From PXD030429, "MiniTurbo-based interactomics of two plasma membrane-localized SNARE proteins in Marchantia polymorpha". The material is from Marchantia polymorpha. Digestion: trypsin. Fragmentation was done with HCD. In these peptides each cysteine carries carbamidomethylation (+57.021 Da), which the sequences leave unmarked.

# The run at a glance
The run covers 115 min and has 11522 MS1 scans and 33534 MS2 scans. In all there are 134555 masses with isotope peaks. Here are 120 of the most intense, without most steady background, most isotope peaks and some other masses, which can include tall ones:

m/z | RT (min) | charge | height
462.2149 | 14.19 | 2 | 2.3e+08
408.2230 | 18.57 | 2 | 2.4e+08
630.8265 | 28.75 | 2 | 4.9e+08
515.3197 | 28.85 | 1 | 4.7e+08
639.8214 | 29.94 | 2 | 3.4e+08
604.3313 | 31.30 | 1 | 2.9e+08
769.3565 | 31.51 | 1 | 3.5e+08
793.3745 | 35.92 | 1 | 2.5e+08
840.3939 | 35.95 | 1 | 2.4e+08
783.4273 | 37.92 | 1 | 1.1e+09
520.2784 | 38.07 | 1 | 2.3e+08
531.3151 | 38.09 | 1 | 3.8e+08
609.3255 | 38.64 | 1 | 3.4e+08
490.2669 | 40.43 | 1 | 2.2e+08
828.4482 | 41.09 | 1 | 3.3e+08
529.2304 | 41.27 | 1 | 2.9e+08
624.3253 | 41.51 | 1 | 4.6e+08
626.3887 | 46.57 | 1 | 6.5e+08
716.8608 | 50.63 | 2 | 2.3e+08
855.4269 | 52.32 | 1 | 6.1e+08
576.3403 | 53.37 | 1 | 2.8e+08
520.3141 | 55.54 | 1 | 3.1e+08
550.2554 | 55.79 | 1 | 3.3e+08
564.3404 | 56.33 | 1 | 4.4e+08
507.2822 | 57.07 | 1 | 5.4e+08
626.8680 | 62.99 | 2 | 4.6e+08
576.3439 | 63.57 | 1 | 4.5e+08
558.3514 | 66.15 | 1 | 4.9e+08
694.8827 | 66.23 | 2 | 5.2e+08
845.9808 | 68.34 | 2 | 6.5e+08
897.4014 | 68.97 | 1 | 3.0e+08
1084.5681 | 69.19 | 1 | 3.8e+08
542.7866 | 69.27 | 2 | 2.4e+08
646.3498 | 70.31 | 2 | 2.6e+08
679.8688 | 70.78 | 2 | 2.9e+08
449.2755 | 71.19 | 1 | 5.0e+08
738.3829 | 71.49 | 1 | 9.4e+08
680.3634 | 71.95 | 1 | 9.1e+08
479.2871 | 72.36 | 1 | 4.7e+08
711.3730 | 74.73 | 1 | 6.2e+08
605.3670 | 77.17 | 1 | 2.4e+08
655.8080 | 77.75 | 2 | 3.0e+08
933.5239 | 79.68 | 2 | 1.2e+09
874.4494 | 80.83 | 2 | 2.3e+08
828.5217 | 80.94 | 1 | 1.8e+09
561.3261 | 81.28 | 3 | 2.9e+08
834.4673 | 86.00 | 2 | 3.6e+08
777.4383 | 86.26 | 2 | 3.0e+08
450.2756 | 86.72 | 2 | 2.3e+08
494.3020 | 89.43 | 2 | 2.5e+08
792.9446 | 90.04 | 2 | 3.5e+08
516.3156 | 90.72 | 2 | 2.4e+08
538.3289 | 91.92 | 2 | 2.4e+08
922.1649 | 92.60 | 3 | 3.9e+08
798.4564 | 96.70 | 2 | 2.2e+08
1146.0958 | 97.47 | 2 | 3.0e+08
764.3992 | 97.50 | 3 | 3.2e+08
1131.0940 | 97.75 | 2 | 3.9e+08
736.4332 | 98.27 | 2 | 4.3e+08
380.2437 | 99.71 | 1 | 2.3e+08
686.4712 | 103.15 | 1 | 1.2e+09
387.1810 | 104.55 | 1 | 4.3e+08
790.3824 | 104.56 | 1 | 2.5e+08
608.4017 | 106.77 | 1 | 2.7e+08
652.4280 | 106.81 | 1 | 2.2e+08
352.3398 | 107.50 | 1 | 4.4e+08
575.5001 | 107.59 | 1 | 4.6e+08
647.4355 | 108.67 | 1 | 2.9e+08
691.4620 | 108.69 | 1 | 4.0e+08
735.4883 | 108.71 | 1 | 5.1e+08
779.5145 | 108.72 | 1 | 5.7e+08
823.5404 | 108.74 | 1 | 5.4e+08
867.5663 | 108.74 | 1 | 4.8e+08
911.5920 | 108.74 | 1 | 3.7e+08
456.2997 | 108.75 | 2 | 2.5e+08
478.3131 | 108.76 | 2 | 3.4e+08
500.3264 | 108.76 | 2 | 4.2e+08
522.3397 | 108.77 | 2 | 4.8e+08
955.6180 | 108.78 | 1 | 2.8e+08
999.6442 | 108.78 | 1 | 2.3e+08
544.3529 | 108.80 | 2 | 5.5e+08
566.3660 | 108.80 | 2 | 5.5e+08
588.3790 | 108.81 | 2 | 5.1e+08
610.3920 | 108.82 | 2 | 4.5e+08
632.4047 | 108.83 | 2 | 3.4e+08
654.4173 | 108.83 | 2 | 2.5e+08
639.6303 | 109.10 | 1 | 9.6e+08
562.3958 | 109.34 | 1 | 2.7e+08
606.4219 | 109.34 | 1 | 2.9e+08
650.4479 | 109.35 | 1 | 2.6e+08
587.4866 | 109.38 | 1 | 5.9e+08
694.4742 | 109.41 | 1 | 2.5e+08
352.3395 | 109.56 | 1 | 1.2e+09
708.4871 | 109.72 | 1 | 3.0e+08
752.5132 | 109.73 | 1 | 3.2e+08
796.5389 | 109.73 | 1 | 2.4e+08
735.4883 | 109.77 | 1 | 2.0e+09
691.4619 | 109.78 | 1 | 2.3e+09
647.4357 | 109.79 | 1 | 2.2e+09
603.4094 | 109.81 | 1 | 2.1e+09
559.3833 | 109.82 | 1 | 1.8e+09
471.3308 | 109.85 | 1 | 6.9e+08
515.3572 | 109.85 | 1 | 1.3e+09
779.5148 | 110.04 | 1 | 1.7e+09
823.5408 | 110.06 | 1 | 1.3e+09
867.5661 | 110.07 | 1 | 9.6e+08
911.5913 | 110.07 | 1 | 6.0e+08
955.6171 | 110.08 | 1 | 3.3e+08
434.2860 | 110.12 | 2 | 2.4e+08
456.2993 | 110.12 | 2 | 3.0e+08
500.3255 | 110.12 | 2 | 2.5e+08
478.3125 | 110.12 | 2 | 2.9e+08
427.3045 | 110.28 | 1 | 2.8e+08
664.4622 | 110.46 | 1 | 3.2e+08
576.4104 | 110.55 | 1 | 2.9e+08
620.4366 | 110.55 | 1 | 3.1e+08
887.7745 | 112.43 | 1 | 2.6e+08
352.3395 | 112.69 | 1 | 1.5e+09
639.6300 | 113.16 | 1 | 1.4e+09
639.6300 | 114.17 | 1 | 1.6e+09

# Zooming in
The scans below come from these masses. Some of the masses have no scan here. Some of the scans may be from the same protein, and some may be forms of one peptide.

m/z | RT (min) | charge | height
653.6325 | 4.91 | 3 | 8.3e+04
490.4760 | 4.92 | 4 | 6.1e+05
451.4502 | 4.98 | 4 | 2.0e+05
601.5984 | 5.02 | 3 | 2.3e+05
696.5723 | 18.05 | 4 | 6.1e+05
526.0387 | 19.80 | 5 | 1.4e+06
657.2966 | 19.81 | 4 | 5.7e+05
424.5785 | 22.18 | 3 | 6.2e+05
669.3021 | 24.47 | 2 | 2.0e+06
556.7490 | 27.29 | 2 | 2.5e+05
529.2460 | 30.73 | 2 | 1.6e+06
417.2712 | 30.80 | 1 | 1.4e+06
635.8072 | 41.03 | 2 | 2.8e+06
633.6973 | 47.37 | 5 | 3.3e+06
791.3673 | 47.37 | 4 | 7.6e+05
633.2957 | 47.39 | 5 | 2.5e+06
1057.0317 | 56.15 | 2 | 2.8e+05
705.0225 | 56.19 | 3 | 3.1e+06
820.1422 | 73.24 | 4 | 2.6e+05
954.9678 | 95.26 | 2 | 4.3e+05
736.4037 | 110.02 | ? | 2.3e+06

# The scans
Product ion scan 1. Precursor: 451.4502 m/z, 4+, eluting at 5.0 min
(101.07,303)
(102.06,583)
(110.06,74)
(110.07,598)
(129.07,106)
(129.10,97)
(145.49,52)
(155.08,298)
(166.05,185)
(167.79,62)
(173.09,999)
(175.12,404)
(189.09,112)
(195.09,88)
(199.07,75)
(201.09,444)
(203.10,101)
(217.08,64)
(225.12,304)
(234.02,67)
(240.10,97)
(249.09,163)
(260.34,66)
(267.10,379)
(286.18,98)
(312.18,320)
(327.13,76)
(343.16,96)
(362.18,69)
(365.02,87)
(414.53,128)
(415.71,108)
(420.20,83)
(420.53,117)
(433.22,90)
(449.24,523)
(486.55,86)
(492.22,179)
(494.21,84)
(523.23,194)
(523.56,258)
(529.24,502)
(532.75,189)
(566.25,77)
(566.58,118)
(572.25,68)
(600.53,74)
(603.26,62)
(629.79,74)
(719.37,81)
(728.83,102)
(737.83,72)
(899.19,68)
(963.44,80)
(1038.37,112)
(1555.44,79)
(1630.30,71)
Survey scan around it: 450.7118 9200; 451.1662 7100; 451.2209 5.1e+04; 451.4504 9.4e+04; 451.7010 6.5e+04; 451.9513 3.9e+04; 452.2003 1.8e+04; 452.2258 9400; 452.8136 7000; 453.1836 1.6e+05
Possible peptides:
#1 AEQSEGHTDENGVHHR (99%)
Interpreted peaks: 173.09 -> a2; 110.07 -> immonium H; 102.06 -> immonium E; 449.24 -> y3; 201.09 -> b2; 175.12 -> y1; 312.18 -> y2; 225.12 -> y3++; 101.07 -> immonium Q; 532.75 -> y9++; 492.22 -> y13+++; 420.53 -> y11+++ iso1; 189.09 -> int SE-CO; 415.71 -> y7-H2O++; 728.83 -> y13-H2O++; 195.09 -> int GH; 420.20 -> y11+++; 719.37 -> y6; 963.44 -> y8; 199.07 -> int SE-H2O; 629.79 -> y11++; 737.83 -> y13++; 217.08 -> int SE

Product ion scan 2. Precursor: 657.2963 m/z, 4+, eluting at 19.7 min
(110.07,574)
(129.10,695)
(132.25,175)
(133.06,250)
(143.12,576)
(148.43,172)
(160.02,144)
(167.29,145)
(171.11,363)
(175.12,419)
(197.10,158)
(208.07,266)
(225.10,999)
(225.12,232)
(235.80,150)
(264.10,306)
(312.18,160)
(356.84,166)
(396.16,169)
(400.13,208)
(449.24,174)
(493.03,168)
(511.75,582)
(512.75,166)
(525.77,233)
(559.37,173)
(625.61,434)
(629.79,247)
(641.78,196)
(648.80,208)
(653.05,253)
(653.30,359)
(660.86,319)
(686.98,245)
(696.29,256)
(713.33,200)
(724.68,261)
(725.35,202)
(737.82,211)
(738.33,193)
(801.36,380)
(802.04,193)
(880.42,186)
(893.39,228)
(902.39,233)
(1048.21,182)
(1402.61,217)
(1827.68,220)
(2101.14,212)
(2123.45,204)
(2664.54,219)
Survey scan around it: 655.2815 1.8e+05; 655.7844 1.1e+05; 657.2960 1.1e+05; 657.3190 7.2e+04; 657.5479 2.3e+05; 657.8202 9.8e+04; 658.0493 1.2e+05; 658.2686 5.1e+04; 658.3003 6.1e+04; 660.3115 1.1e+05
Compared with scan 1, this peptide measures about 823.38 Da heavier. Shared peaks include scan 1's y1, y2, y3, y3++, y11++ and y13++.
Possible peptides:
#1 SHDDLGAKAEQSEGHTDENGVHHR (90%)
Interpreted peaks: 225.10 -> b2; 110.07 -> immonium H; 175.12 -> y1; 801.36 -> y22+++; 653.30 -> prec-NH3++++ iso1; 724.68 -> y20+++; 696.29 -> b7; 653.05 -> prec-NH3++++; 629.79 -> y11++; 686.98 -> y19+++; 225.12 -> y3++; 893.39 -> y16-NH3++; 737.82 -> y13++; 713.33 -> b14++; 449.24 -> y3; 512.75 -> b10++; 312.18 -> y2; 197.10 -> a2

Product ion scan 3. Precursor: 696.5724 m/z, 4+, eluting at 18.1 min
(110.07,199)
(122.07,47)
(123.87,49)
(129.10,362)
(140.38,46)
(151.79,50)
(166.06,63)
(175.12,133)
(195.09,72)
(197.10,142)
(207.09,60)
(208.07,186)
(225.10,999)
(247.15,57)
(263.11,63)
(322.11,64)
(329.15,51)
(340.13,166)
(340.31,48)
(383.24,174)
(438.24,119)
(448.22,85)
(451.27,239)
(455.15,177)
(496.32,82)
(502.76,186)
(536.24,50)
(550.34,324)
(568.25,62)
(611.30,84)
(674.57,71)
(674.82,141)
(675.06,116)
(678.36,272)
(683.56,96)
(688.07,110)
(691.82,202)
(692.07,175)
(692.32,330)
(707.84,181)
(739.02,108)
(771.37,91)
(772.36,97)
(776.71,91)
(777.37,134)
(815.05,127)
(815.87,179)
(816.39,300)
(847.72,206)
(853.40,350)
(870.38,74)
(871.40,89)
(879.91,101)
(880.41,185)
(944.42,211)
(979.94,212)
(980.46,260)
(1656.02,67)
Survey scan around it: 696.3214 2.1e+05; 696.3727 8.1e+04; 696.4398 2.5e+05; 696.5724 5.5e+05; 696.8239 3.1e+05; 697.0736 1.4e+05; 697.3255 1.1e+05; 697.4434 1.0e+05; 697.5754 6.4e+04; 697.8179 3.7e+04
Possible peptides:
#1 SHDDLGAKAEQSEGHTDENGVHHRR isolated at M+1 (99%)
Interpreted peaks: 225.10 -> b2; 853.40 -> y23+++; 692.32 -> prec-NH3++++ iso1; 979.94 -> y17++; 944.42 -> y16++; 691.82 -> prec-H2O++++; 110.07 -> immonium H; 502.76 -> y8++; 880.41 -> y15++ iso1; 707.84 -> y12++; 815.87 -> y14++; 455.15 -> b4; 692.07 -> prec-NH3++++; 340.13 -> b3; 197.10 -> a2; 674.82 -> y24++++ iso1; 175.12 -> y1; 815.05 -> y22+++; 438.24 -> y7++; 675.06 -> y24++++ iso2; 739.02 -> y20+++; 879.91 -> y15++; 772.36 -> y13++; 776.71 -> y21+++; 871.40 -> y15-NH3++; 448.22 -> b9++; 195.09 -> int GH; 674.57 -> y24++++; 322.11 -> b3-H2O; 568.25 -> b5; 207.09 -> b2-H2O; 329.15 -> int AEQ

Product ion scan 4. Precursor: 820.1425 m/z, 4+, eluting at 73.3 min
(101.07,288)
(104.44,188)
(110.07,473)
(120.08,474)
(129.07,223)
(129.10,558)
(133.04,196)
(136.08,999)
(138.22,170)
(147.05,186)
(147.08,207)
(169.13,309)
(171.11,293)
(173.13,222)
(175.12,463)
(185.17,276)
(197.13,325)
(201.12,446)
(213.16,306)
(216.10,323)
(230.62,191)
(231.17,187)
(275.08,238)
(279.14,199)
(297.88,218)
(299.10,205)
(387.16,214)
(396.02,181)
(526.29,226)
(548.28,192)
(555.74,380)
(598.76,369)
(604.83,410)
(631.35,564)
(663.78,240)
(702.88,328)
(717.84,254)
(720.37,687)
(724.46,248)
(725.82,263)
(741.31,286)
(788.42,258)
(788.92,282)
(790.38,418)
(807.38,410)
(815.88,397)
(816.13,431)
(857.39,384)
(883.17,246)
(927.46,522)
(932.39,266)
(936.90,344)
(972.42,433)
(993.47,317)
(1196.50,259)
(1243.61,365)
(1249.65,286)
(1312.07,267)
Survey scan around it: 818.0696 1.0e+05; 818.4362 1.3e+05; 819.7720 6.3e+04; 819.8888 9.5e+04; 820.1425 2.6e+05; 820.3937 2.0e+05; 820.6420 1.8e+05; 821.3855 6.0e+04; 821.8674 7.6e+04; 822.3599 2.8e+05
Possible peptides:
#1 RDDERLPAAALPVGGGYGGVESHDSYNNFGR isolated at M+1 (90%)
Interpreted peaks: 136.08 -> immonium Y; 120.08 -> immonium F; 110.07 -> immonium H; 175.12 -> y1; 972.42 -> y8; 604.83 -> b11++; 807.38 -> b24+++; 857.39 -> y7; 598.76 -> y10++; 936.90 -> y18++; 702.88 -> b13++; 741.31 -> y13++; 788.92 -> b16++ iso1; 1196.50 -> y10; 788.42 -> b16++; 387.16 -> b3; 548.28 -> b10++

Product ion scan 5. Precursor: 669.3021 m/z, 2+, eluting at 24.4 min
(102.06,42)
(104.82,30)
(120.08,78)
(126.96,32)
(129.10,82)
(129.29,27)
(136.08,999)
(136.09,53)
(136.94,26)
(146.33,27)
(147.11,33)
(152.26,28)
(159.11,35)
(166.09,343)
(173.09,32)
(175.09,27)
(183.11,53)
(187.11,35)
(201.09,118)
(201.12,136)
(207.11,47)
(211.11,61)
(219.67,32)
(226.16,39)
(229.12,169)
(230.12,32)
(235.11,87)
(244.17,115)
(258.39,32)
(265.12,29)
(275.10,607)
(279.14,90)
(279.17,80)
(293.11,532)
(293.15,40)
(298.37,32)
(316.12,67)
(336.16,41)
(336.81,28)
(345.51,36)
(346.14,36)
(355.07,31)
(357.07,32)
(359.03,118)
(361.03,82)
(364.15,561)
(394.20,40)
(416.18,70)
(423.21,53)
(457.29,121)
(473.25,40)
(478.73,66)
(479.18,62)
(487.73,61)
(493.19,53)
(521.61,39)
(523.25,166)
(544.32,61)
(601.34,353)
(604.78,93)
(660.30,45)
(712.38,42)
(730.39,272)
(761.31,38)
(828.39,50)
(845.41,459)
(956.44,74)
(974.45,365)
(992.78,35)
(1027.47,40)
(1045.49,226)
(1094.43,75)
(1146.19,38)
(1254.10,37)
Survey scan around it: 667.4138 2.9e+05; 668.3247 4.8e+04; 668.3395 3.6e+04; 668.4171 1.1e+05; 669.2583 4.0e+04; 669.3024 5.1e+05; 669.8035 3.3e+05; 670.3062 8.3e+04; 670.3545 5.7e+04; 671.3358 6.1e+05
Possible peptides:
#1 (+42.01)-SYAEDEGSGRPK (99%)
Interpreted peaks: 136.08 -> immonium Y; 275.10 -> b2-H2O; 364.15 -> b3; 293.11 -> b2; 845.41 -> y8; 974.45 -> y9; 601.34 -> y6; 730.39 -> y7; 1045.49 -> y10; 523.25 -> y10++; 457.29 -> y4; 201.09 -> int AE; 244.17 -> y2; 604.78 -> y11++; 235.11 -> int YA; 129.10 -> y1-H2O; 1094.43 -> b10; 956.44 -> y9-H2O; 316.12 -> int AED; 478.73 -> y9-H2O++; 479.18 -> int YAED; 487.73 -> y9++; 544.32 -> y5; 423.21 -> y8++; 493.19 -> b4; 828.39 -> y8-NH3; 207.11 -> int YA-CO; 660.30 -> prec-H2O++; 712.38 -> y7-H2O; 102.06 -> a1; 336.16 -> a3; 1027.47 -> y10-H2O; 226.16 -> y2-H2O; 346.14 -> b3-H2O; 147.11 -> y1; 265.12 -> a2

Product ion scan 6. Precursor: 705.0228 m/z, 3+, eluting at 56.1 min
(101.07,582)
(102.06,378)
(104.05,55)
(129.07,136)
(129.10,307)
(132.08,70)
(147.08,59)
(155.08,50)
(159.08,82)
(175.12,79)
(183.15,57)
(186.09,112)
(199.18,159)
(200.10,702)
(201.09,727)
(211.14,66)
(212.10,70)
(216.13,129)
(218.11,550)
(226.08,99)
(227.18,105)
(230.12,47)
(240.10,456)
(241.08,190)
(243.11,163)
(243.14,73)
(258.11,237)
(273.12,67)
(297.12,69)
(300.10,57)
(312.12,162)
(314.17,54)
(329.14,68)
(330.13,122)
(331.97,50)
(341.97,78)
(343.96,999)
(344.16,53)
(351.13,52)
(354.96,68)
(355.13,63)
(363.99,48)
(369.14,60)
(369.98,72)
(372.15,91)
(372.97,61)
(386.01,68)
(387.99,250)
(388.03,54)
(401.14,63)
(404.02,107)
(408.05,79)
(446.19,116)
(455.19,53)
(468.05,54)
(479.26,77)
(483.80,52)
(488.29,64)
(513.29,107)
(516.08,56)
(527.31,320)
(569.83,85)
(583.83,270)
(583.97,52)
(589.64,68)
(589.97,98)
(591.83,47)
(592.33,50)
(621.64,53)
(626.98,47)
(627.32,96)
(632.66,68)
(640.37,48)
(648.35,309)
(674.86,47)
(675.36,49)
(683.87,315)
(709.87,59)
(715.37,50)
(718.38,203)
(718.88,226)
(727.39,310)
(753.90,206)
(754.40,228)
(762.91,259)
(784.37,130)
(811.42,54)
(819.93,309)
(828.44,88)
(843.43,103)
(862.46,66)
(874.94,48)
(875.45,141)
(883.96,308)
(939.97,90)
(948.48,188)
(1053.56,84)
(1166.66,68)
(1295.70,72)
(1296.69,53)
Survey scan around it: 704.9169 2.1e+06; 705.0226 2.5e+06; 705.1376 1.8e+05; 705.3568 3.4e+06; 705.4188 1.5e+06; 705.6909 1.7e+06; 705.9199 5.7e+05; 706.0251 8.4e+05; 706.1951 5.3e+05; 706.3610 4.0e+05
Possible peptides:
#1 SKDDLRQPLLEASANQEQA (99%)
Interpreted peaks: 201.09 -> y2-NH3; 200.10 -> y2-H2O; 101.07 -> immonium Q; 218.11 -> y2; 102.06 -> immonium E; 683.87 -> b12++; 727.39 -> b13++; 648.35 -> b11++; 819.93 -> b15++; 883.96 -> b16++; 583.83 -> b10++; 762.91 -> b14++; 754.40 -> b14-NH3++; 718.88 -> b13-NH3++; 753.90 -> b14-H2O++; 718.38 -> b13-H2O++; 948.48 -> b17++; 875.45 -> b16-NH3++; 216.13 -> b2; 330.13 -> y3-NH3; 446.19 -> b4; 843.43 -> b7; 372.15 -> int NQE; 939.97 -> b17-NH3++; 1053.56 -> b9; 1295.70 -> b11; 212.10 -> int ASA-H2O; 329.14 -> y3-H2O; 1166.66 -> b10; 273.12 -> int SAN; 811.42 -> b15-NH3++; 314.17 -> int LEA; 344.16 -> int ASAN; 715.37 -> b6; 675.36 -> b12-NH3++; 874.94 -> b16-H2O++; 230.12 -> int ASA; 674.86 -> b12-H2O++

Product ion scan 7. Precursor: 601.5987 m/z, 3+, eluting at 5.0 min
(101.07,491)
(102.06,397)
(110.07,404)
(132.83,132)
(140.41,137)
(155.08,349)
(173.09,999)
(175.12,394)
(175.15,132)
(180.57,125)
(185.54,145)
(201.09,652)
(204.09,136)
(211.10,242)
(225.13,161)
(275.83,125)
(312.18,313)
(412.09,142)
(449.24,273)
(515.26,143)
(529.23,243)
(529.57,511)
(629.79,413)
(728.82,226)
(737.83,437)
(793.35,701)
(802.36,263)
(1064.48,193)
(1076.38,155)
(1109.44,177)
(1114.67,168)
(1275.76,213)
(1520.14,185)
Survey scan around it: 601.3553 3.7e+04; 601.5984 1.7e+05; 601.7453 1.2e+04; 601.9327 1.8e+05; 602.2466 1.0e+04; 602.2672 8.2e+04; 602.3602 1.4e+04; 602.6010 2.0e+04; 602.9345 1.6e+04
The same neutral mass as scan 1, in a different charge state and at about the same time. The peaks in common include that scan's b2, y1, y2, y3, y3++, y11++ and y13++.
Possible peptides:
#1 AEQSEGHTDENGVHHR (90%)
Interpreted peaks: 173.09 -> a2; 793.35 -> y14-NH3++; 201.09 -> b2; 101.07 -> immonium Q; 737.83 -> y13++; 629.79 -> y11++; 110.07 -> immonium H; 102.06 -> immonium E; 175.12 -> y1; 312.18 -> y2; 449.24 -> y3; 728.82 -> y13-H2O++; 1064.48 -> y9; 225.13 -> y3++

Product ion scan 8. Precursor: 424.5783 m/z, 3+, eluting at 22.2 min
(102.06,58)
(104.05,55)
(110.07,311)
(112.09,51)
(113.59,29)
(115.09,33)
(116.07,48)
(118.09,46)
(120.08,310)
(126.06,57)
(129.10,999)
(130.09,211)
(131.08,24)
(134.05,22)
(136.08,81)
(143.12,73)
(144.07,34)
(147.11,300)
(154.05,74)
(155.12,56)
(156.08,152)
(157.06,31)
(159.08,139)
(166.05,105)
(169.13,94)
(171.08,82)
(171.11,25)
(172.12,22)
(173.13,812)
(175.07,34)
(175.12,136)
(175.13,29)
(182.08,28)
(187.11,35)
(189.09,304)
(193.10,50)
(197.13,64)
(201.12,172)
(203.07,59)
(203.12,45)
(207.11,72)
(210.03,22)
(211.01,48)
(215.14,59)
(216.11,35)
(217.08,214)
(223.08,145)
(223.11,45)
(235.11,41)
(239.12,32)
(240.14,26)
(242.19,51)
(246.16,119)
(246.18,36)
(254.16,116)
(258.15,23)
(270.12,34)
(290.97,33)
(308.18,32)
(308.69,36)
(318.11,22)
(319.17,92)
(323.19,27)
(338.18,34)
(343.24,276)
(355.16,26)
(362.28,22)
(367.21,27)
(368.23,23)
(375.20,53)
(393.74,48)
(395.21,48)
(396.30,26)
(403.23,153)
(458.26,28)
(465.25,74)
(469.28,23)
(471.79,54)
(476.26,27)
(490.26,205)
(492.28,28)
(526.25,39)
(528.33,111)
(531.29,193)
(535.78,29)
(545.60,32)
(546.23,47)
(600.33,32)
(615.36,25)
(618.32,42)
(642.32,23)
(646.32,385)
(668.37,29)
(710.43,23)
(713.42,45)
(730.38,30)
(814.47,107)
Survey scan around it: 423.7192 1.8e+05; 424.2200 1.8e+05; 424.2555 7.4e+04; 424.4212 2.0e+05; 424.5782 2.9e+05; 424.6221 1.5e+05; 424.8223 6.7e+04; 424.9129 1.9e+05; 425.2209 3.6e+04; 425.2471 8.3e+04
Possible peptides:
#1 SELKKEVDPVK (99%)
Interpreted peaks: 129.10 -> y1-H2O; 189.09 -> a2; 147.11 -> y1; 343.24 -> y3; 217.08 -> b2; 130.09 -> y1-NH3; 528.33 -> y9++; 814.47 -> b7; 465.25 -> b8++; 102.06 -> immonium E; 471.79 -> y8++; 246.18 -> y2; 668.37 -> y6-H2O; 458.26 -> b4; 172.12 -> y3++

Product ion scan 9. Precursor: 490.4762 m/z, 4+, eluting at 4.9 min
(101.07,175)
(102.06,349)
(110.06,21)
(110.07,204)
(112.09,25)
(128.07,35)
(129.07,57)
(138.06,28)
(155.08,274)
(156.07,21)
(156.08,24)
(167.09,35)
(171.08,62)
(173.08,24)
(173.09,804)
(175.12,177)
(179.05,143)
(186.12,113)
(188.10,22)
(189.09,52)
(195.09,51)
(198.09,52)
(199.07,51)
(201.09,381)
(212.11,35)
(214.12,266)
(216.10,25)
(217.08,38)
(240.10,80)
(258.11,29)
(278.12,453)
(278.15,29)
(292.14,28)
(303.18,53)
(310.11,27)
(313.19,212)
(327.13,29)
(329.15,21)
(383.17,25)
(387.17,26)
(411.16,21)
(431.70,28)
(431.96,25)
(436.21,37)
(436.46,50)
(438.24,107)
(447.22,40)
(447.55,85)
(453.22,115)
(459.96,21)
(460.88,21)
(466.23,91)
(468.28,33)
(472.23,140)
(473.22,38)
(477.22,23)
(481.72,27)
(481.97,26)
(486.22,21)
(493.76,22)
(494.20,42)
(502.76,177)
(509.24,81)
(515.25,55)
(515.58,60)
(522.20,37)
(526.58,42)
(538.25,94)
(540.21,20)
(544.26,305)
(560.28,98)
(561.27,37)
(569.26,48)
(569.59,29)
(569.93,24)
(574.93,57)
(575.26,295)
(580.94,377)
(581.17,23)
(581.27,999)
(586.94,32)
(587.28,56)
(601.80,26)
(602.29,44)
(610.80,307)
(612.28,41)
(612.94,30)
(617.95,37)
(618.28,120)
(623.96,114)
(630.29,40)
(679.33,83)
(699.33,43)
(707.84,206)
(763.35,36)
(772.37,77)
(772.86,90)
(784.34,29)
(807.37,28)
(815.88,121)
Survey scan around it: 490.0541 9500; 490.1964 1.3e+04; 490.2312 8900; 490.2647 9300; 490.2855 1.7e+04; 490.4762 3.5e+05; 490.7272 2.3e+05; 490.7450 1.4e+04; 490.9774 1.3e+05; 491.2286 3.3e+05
Relative to scan 7, this peptide measures about 156.10 Da heavier. Shared peaks include scan 7's b2 and y1. Shifted by that mass, divided by the ion's charge: that scan's y2 to 468.28 (y3 here), y3++ to 303.18 (y4++ here), y11++ to 707.84 (y12++ here), y13++ to 815.88 (y14++ here).
Possible peptides:
#1 AEQSEGHTDENGVHHRR (99%)
Interpreted peaks: 173.09 -> a2; 201.09 -> b2; 102.06 -> immonium E; 610.80 -> y10++; 544.26 -> y14+++; 707.84 -> y12++; 110.07 -> immonium H; 175.12 -> y1; 502.76 -> y8++; 101.07 -> immonium Q; 472.23 -> y12+++; 815.88 -> y14++; 453.22 -> y11+++; 438.24 -> y7++; 560.28 -> y9++; 772.86 -> y13++ iso1; 679.33 -> y11++; 772.37 -> y13++; 515.58 -> y13+++ iso1; 587.28 -> y15+++ iso1; 515.25 -> y13+++; 303.18 -> y4++; 602.29 -> y10-NH3++; 699.33 -> y12-NH3++; 763.35 -> y13-H2O++; 468.28 -> y3; 586.94 -> y15+++; 807.37 -> y14-NH3++; 601.80 -> y10-H2O++; 112.09 -> immonium R-NH3; 493.76 -> y8-H2O++; 329.15 -> b3; 411.16 -> int SEGH; 486.22 -> prec-NH3++++

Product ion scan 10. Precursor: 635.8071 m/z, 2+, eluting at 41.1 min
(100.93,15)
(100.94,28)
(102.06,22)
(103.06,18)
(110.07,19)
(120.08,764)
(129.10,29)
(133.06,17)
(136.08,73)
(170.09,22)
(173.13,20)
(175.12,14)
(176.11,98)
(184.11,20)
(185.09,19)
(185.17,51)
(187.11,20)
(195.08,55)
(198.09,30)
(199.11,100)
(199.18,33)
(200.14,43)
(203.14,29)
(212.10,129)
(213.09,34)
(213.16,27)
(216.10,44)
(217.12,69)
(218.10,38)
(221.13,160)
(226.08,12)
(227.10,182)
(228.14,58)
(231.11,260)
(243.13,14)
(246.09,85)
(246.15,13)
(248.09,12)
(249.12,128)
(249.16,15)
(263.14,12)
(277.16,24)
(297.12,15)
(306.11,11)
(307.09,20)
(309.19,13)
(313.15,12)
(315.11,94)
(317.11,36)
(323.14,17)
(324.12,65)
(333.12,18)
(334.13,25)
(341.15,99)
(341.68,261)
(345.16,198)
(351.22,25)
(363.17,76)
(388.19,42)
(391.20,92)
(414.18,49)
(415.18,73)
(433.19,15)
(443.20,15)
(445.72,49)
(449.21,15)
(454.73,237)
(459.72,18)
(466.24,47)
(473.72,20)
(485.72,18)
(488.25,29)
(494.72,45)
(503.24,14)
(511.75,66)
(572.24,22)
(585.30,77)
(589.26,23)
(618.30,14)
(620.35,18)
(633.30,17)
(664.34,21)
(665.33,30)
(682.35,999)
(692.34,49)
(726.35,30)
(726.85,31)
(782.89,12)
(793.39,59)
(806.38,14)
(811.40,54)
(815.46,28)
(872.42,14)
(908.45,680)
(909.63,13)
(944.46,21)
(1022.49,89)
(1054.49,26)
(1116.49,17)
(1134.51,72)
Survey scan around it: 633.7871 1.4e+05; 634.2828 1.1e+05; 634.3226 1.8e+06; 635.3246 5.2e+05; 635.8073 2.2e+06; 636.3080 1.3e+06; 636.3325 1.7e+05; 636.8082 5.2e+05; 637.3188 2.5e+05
Possible peptides:
#1 FTNPEPPRDPT (99%)
Interpreted peaks: 682.35 -> y6; 120.08 -> immonium F; 908.45 -> y8; 341.68 -> y6++; 231.11 -> b2-H2O; 454.73 -> y8++; 345.16 -> b3-H2O; 227.10 -> int PE; 221.13 -> a2; 212.10 -> int NP; 249.12 -> b2; 199.11 -> y2-H2O; 341.15 -> int NPE; 1022.49 -> y9; 585.30 -> y5; 363.17 -> b3; 217.12 -> y2; 511.75 -> y9++; 793.39 -> y7-H2O; 811.40 -> y7; 692.34 -> int PEPPRD; 445.72 -> y8-H2O++; 466.24 -> int PPRD; 216.10 -> int TN; 213.09 -> int DP; 665.33 -> y6-NH3; 198.09 -> int TN-H2O; 488.25 -> y4; 351.22 -> int PPR; 589.26 -> b5; 102.06 -> y1-H2O; 572.24 -> b5-NH3; 664.34 -> y6-H2O; 184.11 -> int NP-CO; 185.09 -> int DP-CO; 323.14 -> int NPE-H2O; 443.20 -> b4-NH3; 503.24 -> y9-NH3++; 313.15 -> int TNP

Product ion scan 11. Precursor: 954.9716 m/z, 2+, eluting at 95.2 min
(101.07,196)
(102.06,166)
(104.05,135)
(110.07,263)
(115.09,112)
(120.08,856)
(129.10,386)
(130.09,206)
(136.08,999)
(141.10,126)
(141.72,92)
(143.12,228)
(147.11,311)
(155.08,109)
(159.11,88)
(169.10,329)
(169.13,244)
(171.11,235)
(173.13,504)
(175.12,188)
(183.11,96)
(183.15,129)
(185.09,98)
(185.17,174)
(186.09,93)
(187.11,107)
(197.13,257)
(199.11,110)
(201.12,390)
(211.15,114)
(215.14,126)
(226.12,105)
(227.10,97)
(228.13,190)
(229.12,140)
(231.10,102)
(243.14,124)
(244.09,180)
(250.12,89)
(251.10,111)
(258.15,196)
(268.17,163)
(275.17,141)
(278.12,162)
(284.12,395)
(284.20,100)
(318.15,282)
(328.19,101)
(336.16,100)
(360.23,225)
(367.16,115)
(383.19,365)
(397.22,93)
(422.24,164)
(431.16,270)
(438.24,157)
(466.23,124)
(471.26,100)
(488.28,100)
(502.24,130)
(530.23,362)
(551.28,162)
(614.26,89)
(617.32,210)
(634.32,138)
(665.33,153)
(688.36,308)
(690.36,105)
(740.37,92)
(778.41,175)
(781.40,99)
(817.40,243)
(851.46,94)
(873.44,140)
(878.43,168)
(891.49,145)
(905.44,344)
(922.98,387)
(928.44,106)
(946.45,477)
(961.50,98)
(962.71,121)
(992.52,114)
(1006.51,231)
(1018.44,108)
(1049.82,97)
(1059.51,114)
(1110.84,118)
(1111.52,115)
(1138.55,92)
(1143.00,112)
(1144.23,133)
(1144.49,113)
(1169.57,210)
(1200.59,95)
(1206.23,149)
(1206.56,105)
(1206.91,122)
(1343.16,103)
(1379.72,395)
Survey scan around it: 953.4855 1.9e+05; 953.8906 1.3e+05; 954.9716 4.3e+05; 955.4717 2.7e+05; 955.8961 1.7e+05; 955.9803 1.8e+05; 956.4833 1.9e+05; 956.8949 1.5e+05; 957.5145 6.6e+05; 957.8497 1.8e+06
Possible peptides:
#1 VPADM(+15.99)PLYDILNEFQK (99%)
Interpreted peaks: 136.08 -> immonium Y; 120.08 -> immonium F; 946.45 -> prec-NH3++; 1379.72 -> y11; 284.12 -> int PAD; 922.98 -> prec-CH4SO++; 129.10 -> y1-H2O; 383.19 -> b4; 530.23 -> b5; 905.44 -> y15++; 147.11 -> y1; 431.16 -> int PADM(+15.99); 197.13 -> b2; 169.13 -> a2; 1006.51 -> y8; 1169.57 -> y9; 130.09 -> y1-NH3; 101.07 -> immonium Q; 258.15 -> y2-NH3; 778.41 -> y6; 102.06 -> immonium E; 422.24 -> y3; 268.17 -> b3; 551.28 -> y4; 665.33 -> y5; 891.49 -> y7; 275.17 -> y2; 873.44 -> y15-CH4SO++; 104.05 -> immonium M; 502.24 -> a5; 466.23 -> b5-CH4SO; 1018.44 -> b9; 690.36 -> y11++; 740.37 -> b7

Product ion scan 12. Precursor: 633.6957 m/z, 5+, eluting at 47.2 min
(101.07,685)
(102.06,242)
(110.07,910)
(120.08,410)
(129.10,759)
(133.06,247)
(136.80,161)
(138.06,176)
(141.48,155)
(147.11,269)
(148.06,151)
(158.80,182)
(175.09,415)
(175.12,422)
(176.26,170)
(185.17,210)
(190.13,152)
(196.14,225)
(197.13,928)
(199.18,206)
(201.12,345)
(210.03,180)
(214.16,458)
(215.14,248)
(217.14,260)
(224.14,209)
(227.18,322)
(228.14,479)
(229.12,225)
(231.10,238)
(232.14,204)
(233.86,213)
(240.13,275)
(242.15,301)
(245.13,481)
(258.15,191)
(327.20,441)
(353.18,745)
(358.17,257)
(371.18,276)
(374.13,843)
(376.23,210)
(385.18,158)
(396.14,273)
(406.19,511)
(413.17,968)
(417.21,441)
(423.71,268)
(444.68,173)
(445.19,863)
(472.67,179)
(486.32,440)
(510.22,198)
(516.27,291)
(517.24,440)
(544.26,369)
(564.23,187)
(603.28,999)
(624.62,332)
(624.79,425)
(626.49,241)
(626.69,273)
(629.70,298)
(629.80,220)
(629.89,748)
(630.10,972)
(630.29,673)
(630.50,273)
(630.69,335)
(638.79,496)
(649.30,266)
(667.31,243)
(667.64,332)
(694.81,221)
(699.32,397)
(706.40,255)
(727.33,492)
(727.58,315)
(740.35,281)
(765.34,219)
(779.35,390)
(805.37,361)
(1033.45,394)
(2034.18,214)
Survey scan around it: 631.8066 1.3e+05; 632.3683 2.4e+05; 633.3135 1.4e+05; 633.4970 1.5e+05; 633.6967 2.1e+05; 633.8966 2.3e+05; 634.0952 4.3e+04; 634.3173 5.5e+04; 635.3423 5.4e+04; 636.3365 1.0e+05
Possible peptides:
#1 QLQLEHDADLEKGQMEKNDEAHGNGAER isolated at M+2 (60%)
#2 QLQ(+0.98)LEHDADLEKGQMEKNDEAHGNGAER isolated at M+1 (15%)
#3 QLQLEHDADLEKGQ(+0.98)MEKNDEAHGNGAER isolated at M+1 (10%)
Interpreted peaks (best match): 603.28 -> y6; 110.07 -> immonium H; 629.89 -> prec-NH3^5; 353.18 -> b3-NH3; 101.07 -> a1; 406.19 -> y8++; 214.16 -> a2; 517.24 -> b9-NH3++; 175.12 -> y1; 1033.45 -> b9-NH3; 779.35 -> y14++; 805.37 -> y22+++; 667.64 -> y18+++ iso1; 242.15 -> b2; 629.70 -> prec-H2O^5; 740.35 -> y7; 423.71 -> b7-H2O++; 649.30 -> y12++; 358.17 -> y3-NH3; 667.31 -> y18+++; 102.06 -> immonium E; 224.14 -> b2-H2O

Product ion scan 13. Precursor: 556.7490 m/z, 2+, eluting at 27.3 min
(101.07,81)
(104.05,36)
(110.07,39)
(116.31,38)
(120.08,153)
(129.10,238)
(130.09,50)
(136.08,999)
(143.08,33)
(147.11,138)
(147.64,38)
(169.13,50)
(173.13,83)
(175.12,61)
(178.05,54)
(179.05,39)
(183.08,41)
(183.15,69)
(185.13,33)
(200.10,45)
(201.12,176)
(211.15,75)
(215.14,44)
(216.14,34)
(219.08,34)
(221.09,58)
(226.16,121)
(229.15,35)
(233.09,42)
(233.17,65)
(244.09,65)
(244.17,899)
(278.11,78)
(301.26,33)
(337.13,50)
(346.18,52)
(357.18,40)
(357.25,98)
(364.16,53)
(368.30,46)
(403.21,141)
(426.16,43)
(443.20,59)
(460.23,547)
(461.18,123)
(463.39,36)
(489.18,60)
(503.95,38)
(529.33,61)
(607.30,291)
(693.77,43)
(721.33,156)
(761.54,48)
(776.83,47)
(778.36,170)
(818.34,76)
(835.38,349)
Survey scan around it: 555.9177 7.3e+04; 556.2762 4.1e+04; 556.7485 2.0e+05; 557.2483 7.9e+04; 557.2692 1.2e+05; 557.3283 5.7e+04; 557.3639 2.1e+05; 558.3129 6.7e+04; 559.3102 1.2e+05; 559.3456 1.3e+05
Possible peptides:
#1 GGYGGNFGGGGGR (99%)
Interpreted peaks: 136.08 -> immonium Y; 460.23 -> y6; 835.38 -> y10; 607.30 -> y7; 778.36 -> y9; 721.33 -> y8; 120.08 -> immonium F; 403.21 -> y5; 278.11 -> b3; 175.12 -> y1; 489.18 -> b6-NH3; 443.20 -> y6-NH3; 221.09 -> int GY; 346.18 -> y4

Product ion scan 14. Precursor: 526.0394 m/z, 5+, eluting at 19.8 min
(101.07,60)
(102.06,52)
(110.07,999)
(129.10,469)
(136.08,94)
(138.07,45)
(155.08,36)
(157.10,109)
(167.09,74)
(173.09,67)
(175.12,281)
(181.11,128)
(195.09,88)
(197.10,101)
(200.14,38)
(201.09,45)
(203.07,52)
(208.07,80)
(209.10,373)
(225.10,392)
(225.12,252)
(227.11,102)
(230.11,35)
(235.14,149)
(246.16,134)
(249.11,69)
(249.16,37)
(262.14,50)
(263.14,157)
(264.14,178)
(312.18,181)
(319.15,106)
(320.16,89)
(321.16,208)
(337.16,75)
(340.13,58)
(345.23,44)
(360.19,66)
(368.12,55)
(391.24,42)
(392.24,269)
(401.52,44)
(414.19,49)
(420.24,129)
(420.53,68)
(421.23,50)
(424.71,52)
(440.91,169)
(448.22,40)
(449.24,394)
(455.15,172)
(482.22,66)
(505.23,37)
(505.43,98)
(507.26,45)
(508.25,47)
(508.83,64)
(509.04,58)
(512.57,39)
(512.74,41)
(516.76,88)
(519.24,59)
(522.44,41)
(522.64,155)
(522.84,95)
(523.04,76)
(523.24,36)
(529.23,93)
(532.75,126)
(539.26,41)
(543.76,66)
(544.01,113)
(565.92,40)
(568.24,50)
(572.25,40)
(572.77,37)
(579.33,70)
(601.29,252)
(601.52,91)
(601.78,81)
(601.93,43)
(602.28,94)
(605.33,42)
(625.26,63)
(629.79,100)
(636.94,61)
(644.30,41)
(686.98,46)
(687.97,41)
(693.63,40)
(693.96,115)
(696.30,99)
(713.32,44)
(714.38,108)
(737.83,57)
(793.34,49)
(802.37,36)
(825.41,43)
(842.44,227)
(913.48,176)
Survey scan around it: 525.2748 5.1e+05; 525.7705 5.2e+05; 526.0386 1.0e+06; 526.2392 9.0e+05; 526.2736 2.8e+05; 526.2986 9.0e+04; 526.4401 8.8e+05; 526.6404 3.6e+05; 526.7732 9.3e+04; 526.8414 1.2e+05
Same neutral mass as scan 2, at another charge and at about the same time. Shared peaks include scan 2's b14++, y1, y2, y3, y3++, y11++, y13++ and y19+++.
Possible peptides:
#1 SHDDLGAKAEQSEGHTDENGVHHR (99%)
Interpreted peaks: 110.07 -> immonium H; 449.24 -> y3; 225.10 -> b2; 175.12 -> y1; 225.12 -> y3++; 312.18 -> y2; 455.15 -> b4; 522.64 -> prec-NH3^5; 532.75 -> y9++; 197.10 -> a2; 629.79 -> y11++; 696.30 -> b7; 522.84 -> prec-NH3^5 iso1; 523.04 -> prec-NH3^5 iso2; 360.19 -> y6++; 482.22 -> y8++; 625.26 -> b6; 101.07 -> immonium Q; 340.13 -> b3; 737.83 -> y13++; 368.12 -> int HDD; 424.71 -> y7++; 102.06 -> immonium E; 568.24 -> b5; 793.34 -> y14-NH3++; 686.98 -> y19+++; 713.32 -> b14++; 605.33 -> y5; 512.74 -> b10++; 644.30 -> y17+++; 522.44 -> prec-H2O^5; 693.63 -> b20+++; 448.22 -> b9++; 523.24 -> prec-NH3^5 iso3

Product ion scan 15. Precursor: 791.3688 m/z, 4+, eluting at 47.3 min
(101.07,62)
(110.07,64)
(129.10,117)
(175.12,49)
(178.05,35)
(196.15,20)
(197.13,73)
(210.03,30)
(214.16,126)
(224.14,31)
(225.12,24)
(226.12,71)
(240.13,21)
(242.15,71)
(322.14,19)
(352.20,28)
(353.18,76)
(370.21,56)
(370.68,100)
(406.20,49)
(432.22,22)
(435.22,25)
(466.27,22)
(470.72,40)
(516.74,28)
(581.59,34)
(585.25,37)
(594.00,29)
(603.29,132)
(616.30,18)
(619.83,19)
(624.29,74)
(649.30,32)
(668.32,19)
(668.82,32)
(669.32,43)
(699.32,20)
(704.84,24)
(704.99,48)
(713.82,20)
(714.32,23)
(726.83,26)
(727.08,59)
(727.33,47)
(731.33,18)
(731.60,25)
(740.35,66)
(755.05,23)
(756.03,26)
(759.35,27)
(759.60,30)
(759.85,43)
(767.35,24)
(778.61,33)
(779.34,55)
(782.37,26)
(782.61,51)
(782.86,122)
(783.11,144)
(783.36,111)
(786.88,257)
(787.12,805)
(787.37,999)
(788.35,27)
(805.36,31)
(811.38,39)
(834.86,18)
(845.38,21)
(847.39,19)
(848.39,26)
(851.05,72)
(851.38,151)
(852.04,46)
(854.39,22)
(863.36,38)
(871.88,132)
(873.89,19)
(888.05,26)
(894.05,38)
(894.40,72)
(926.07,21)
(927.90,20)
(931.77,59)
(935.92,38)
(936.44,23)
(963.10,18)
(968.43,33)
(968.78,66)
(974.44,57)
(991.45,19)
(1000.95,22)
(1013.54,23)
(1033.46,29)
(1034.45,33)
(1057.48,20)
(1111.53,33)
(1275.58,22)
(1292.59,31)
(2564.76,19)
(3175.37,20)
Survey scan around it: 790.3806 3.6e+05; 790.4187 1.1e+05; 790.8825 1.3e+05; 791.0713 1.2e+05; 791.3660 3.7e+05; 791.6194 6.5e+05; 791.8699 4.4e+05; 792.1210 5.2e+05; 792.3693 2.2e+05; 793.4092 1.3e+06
Possible peptides:
#1 QLQLEHDADLEKGQMEKNDEAHGNGAER (99%)
Interpreted peaks: 787.37 -> prec-NH3++++ iso1; 787.12 -> prec-NH3++++; 786.88 -> prec-H2O++++; 851.38 -> y23+++ iso1; 603.29 -> y6; 871.88 -> y16++; 214.16 -> a2; 370.68 -> y7++; 353.18 -> b3-NH3; 624.29 -> y17+++; 851.05 -> y23+++; 242.15 -> b2; 740.35 -> y7; 110.07 -> immonium H; 101.07 -> a1; 931.77 -> y25+++; 974.44 -> y26+++; 370.21 -> b3; 779.34 -> y14++; 175.12 -> y1; 406.20 -> y8++; 704.99 -> y19+++; 470.72 -> y9++; 811.38 -> y8; 894.05 -> y24+++; 863.36 -> y16-NH3++; 935.92 -> y17++; 585.25 -> y11++; 581.59 -> y16+++; 1034.45 -> b9-NH3 iso1; 649.30 -> y12++; 805.36 -> y22+++; 224.14 -> b2-H2O; 1292.59 -> b11; 1033.46 -> b9-NH3; 352.20 -> b3-H2O; 516.74 -> b9-H2O++; 225.12 -> b2-NH3; 714.32 -> y13++ iso1; 432.22 -> y4; 1275.58 -> b11-NH3; 466.27 -> b4-NH3; 713.82 -> y13++; 991.45 -> y18-H2O++; 847.39 -> b7-NH3; 834.86 -> y15-NH3++

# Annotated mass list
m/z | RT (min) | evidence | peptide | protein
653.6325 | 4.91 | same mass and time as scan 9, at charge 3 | AEQSEGHTDENGVHHRR | CNNM transmembrane domain-containing protein (A0A176W2T7)
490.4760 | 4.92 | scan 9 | AEQSEGHTDENGVHHRR | CNNM transmembrane domain-containing protein (A0A176W2T7)
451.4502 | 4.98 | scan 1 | AEQSEGHTDENGVHHR | CNNM transmembrane domain-containing protein (A0A176W2T7)
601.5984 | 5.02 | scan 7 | AEQSEGHTDENGVHHR | CNNM transmembrane domain-containing protein (A0A176W2T7)
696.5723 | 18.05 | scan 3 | SHDDLGAKAEQSEGHTDENGVHHRR isolated at M+1 | CNNM transmembrane domain-containing protein (A0A176W2T7)
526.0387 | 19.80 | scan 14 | SHDDLGAKAEQSEGHTDENGVHHR | CNNM transmembrane domain-containing protein (A0A176W2T7)
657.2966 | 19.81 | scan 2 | SHDDLGAKAEQSEGHTDENGVHHR | CNNM transmembrane domain-containing protein (A0A176W2T7)
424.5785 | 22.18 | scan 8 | SELKKEVDPVK | CCHC-type domain-containing protein (A0AAF6AKN3)
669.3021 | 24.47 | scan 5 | (+42.01)-SYAEDEGSGRPK | CCHC-type domain-containing protein (A0AAF6AKN3)
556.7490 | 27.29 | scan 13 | GGYGGNFGGGGGR | CCHC-type domain-containing protein (A0AAF6AKN3)
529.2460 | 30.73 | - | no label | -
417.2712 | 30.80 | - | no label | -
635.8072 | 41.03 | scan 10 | FTNPEPPRDPT | CNNM transmembrane domain-containing protein (A0A176W2T7)
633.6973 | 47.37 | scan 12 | QLQLEHDADLEKGQMEKNDEAHGNGAER isolated at M+2 (uncertain) | CNNM transmembrane domain-containing protein (A0A176W2T7)
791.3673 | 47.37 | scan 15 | QLQLEHDADLEKGQMEKNDEAHGNGAER | CNNM transmembrane domain-containing protein (A0A176W2T7)
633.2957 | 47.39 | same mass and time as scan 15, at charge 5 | QLQLEHDADLEKGQMEKNDEAHGNGAER | CNNM transmembrane domain-containing protein (A0A176W2T7)
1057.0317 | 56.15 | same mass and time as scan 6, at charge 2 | SKDDLRQPLLEASANQEQA | CNNM transmembrane domain-containing protein (A0A176W2T7)
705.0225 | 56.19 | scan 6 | SKDDLRQPLLEASANQEQA | CNNM transmembrane domain-containing protein (A0A176W2T7)
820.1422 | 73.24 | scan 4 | RDDERLPAAALPVGGGYGGVESHDSYNNFGR isolated at M+1 | CCHC-type domain-containing protein (A0AAF6AKN3)
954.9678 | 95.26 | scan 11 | VPADM(+15.99)PLYDILNEFQK | CNNM transmembrane domain-containing protein (A0A176W2T7)
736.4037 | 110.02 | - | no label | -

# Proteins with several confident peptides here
- Scans 1, 2, 3, 6, 7, 9, 10, 11, 12, 14 and 15: 8 peptides of CNNM transmembrane domain-containing protein (AXG93_1406s1080, A0A176W2T7). These scans cover residues 291-306, 348-400, 493-503 and 509-527 of its 527 residues.
- Scans 4, 5, 8 and 13: 4 peptides of CCHC-type domain-containing protein (Mp_1g02250, A0AAF6AKN3). These scans cover residues 2-13, 95-105, 148-178 and 235-247 of its 350 residues.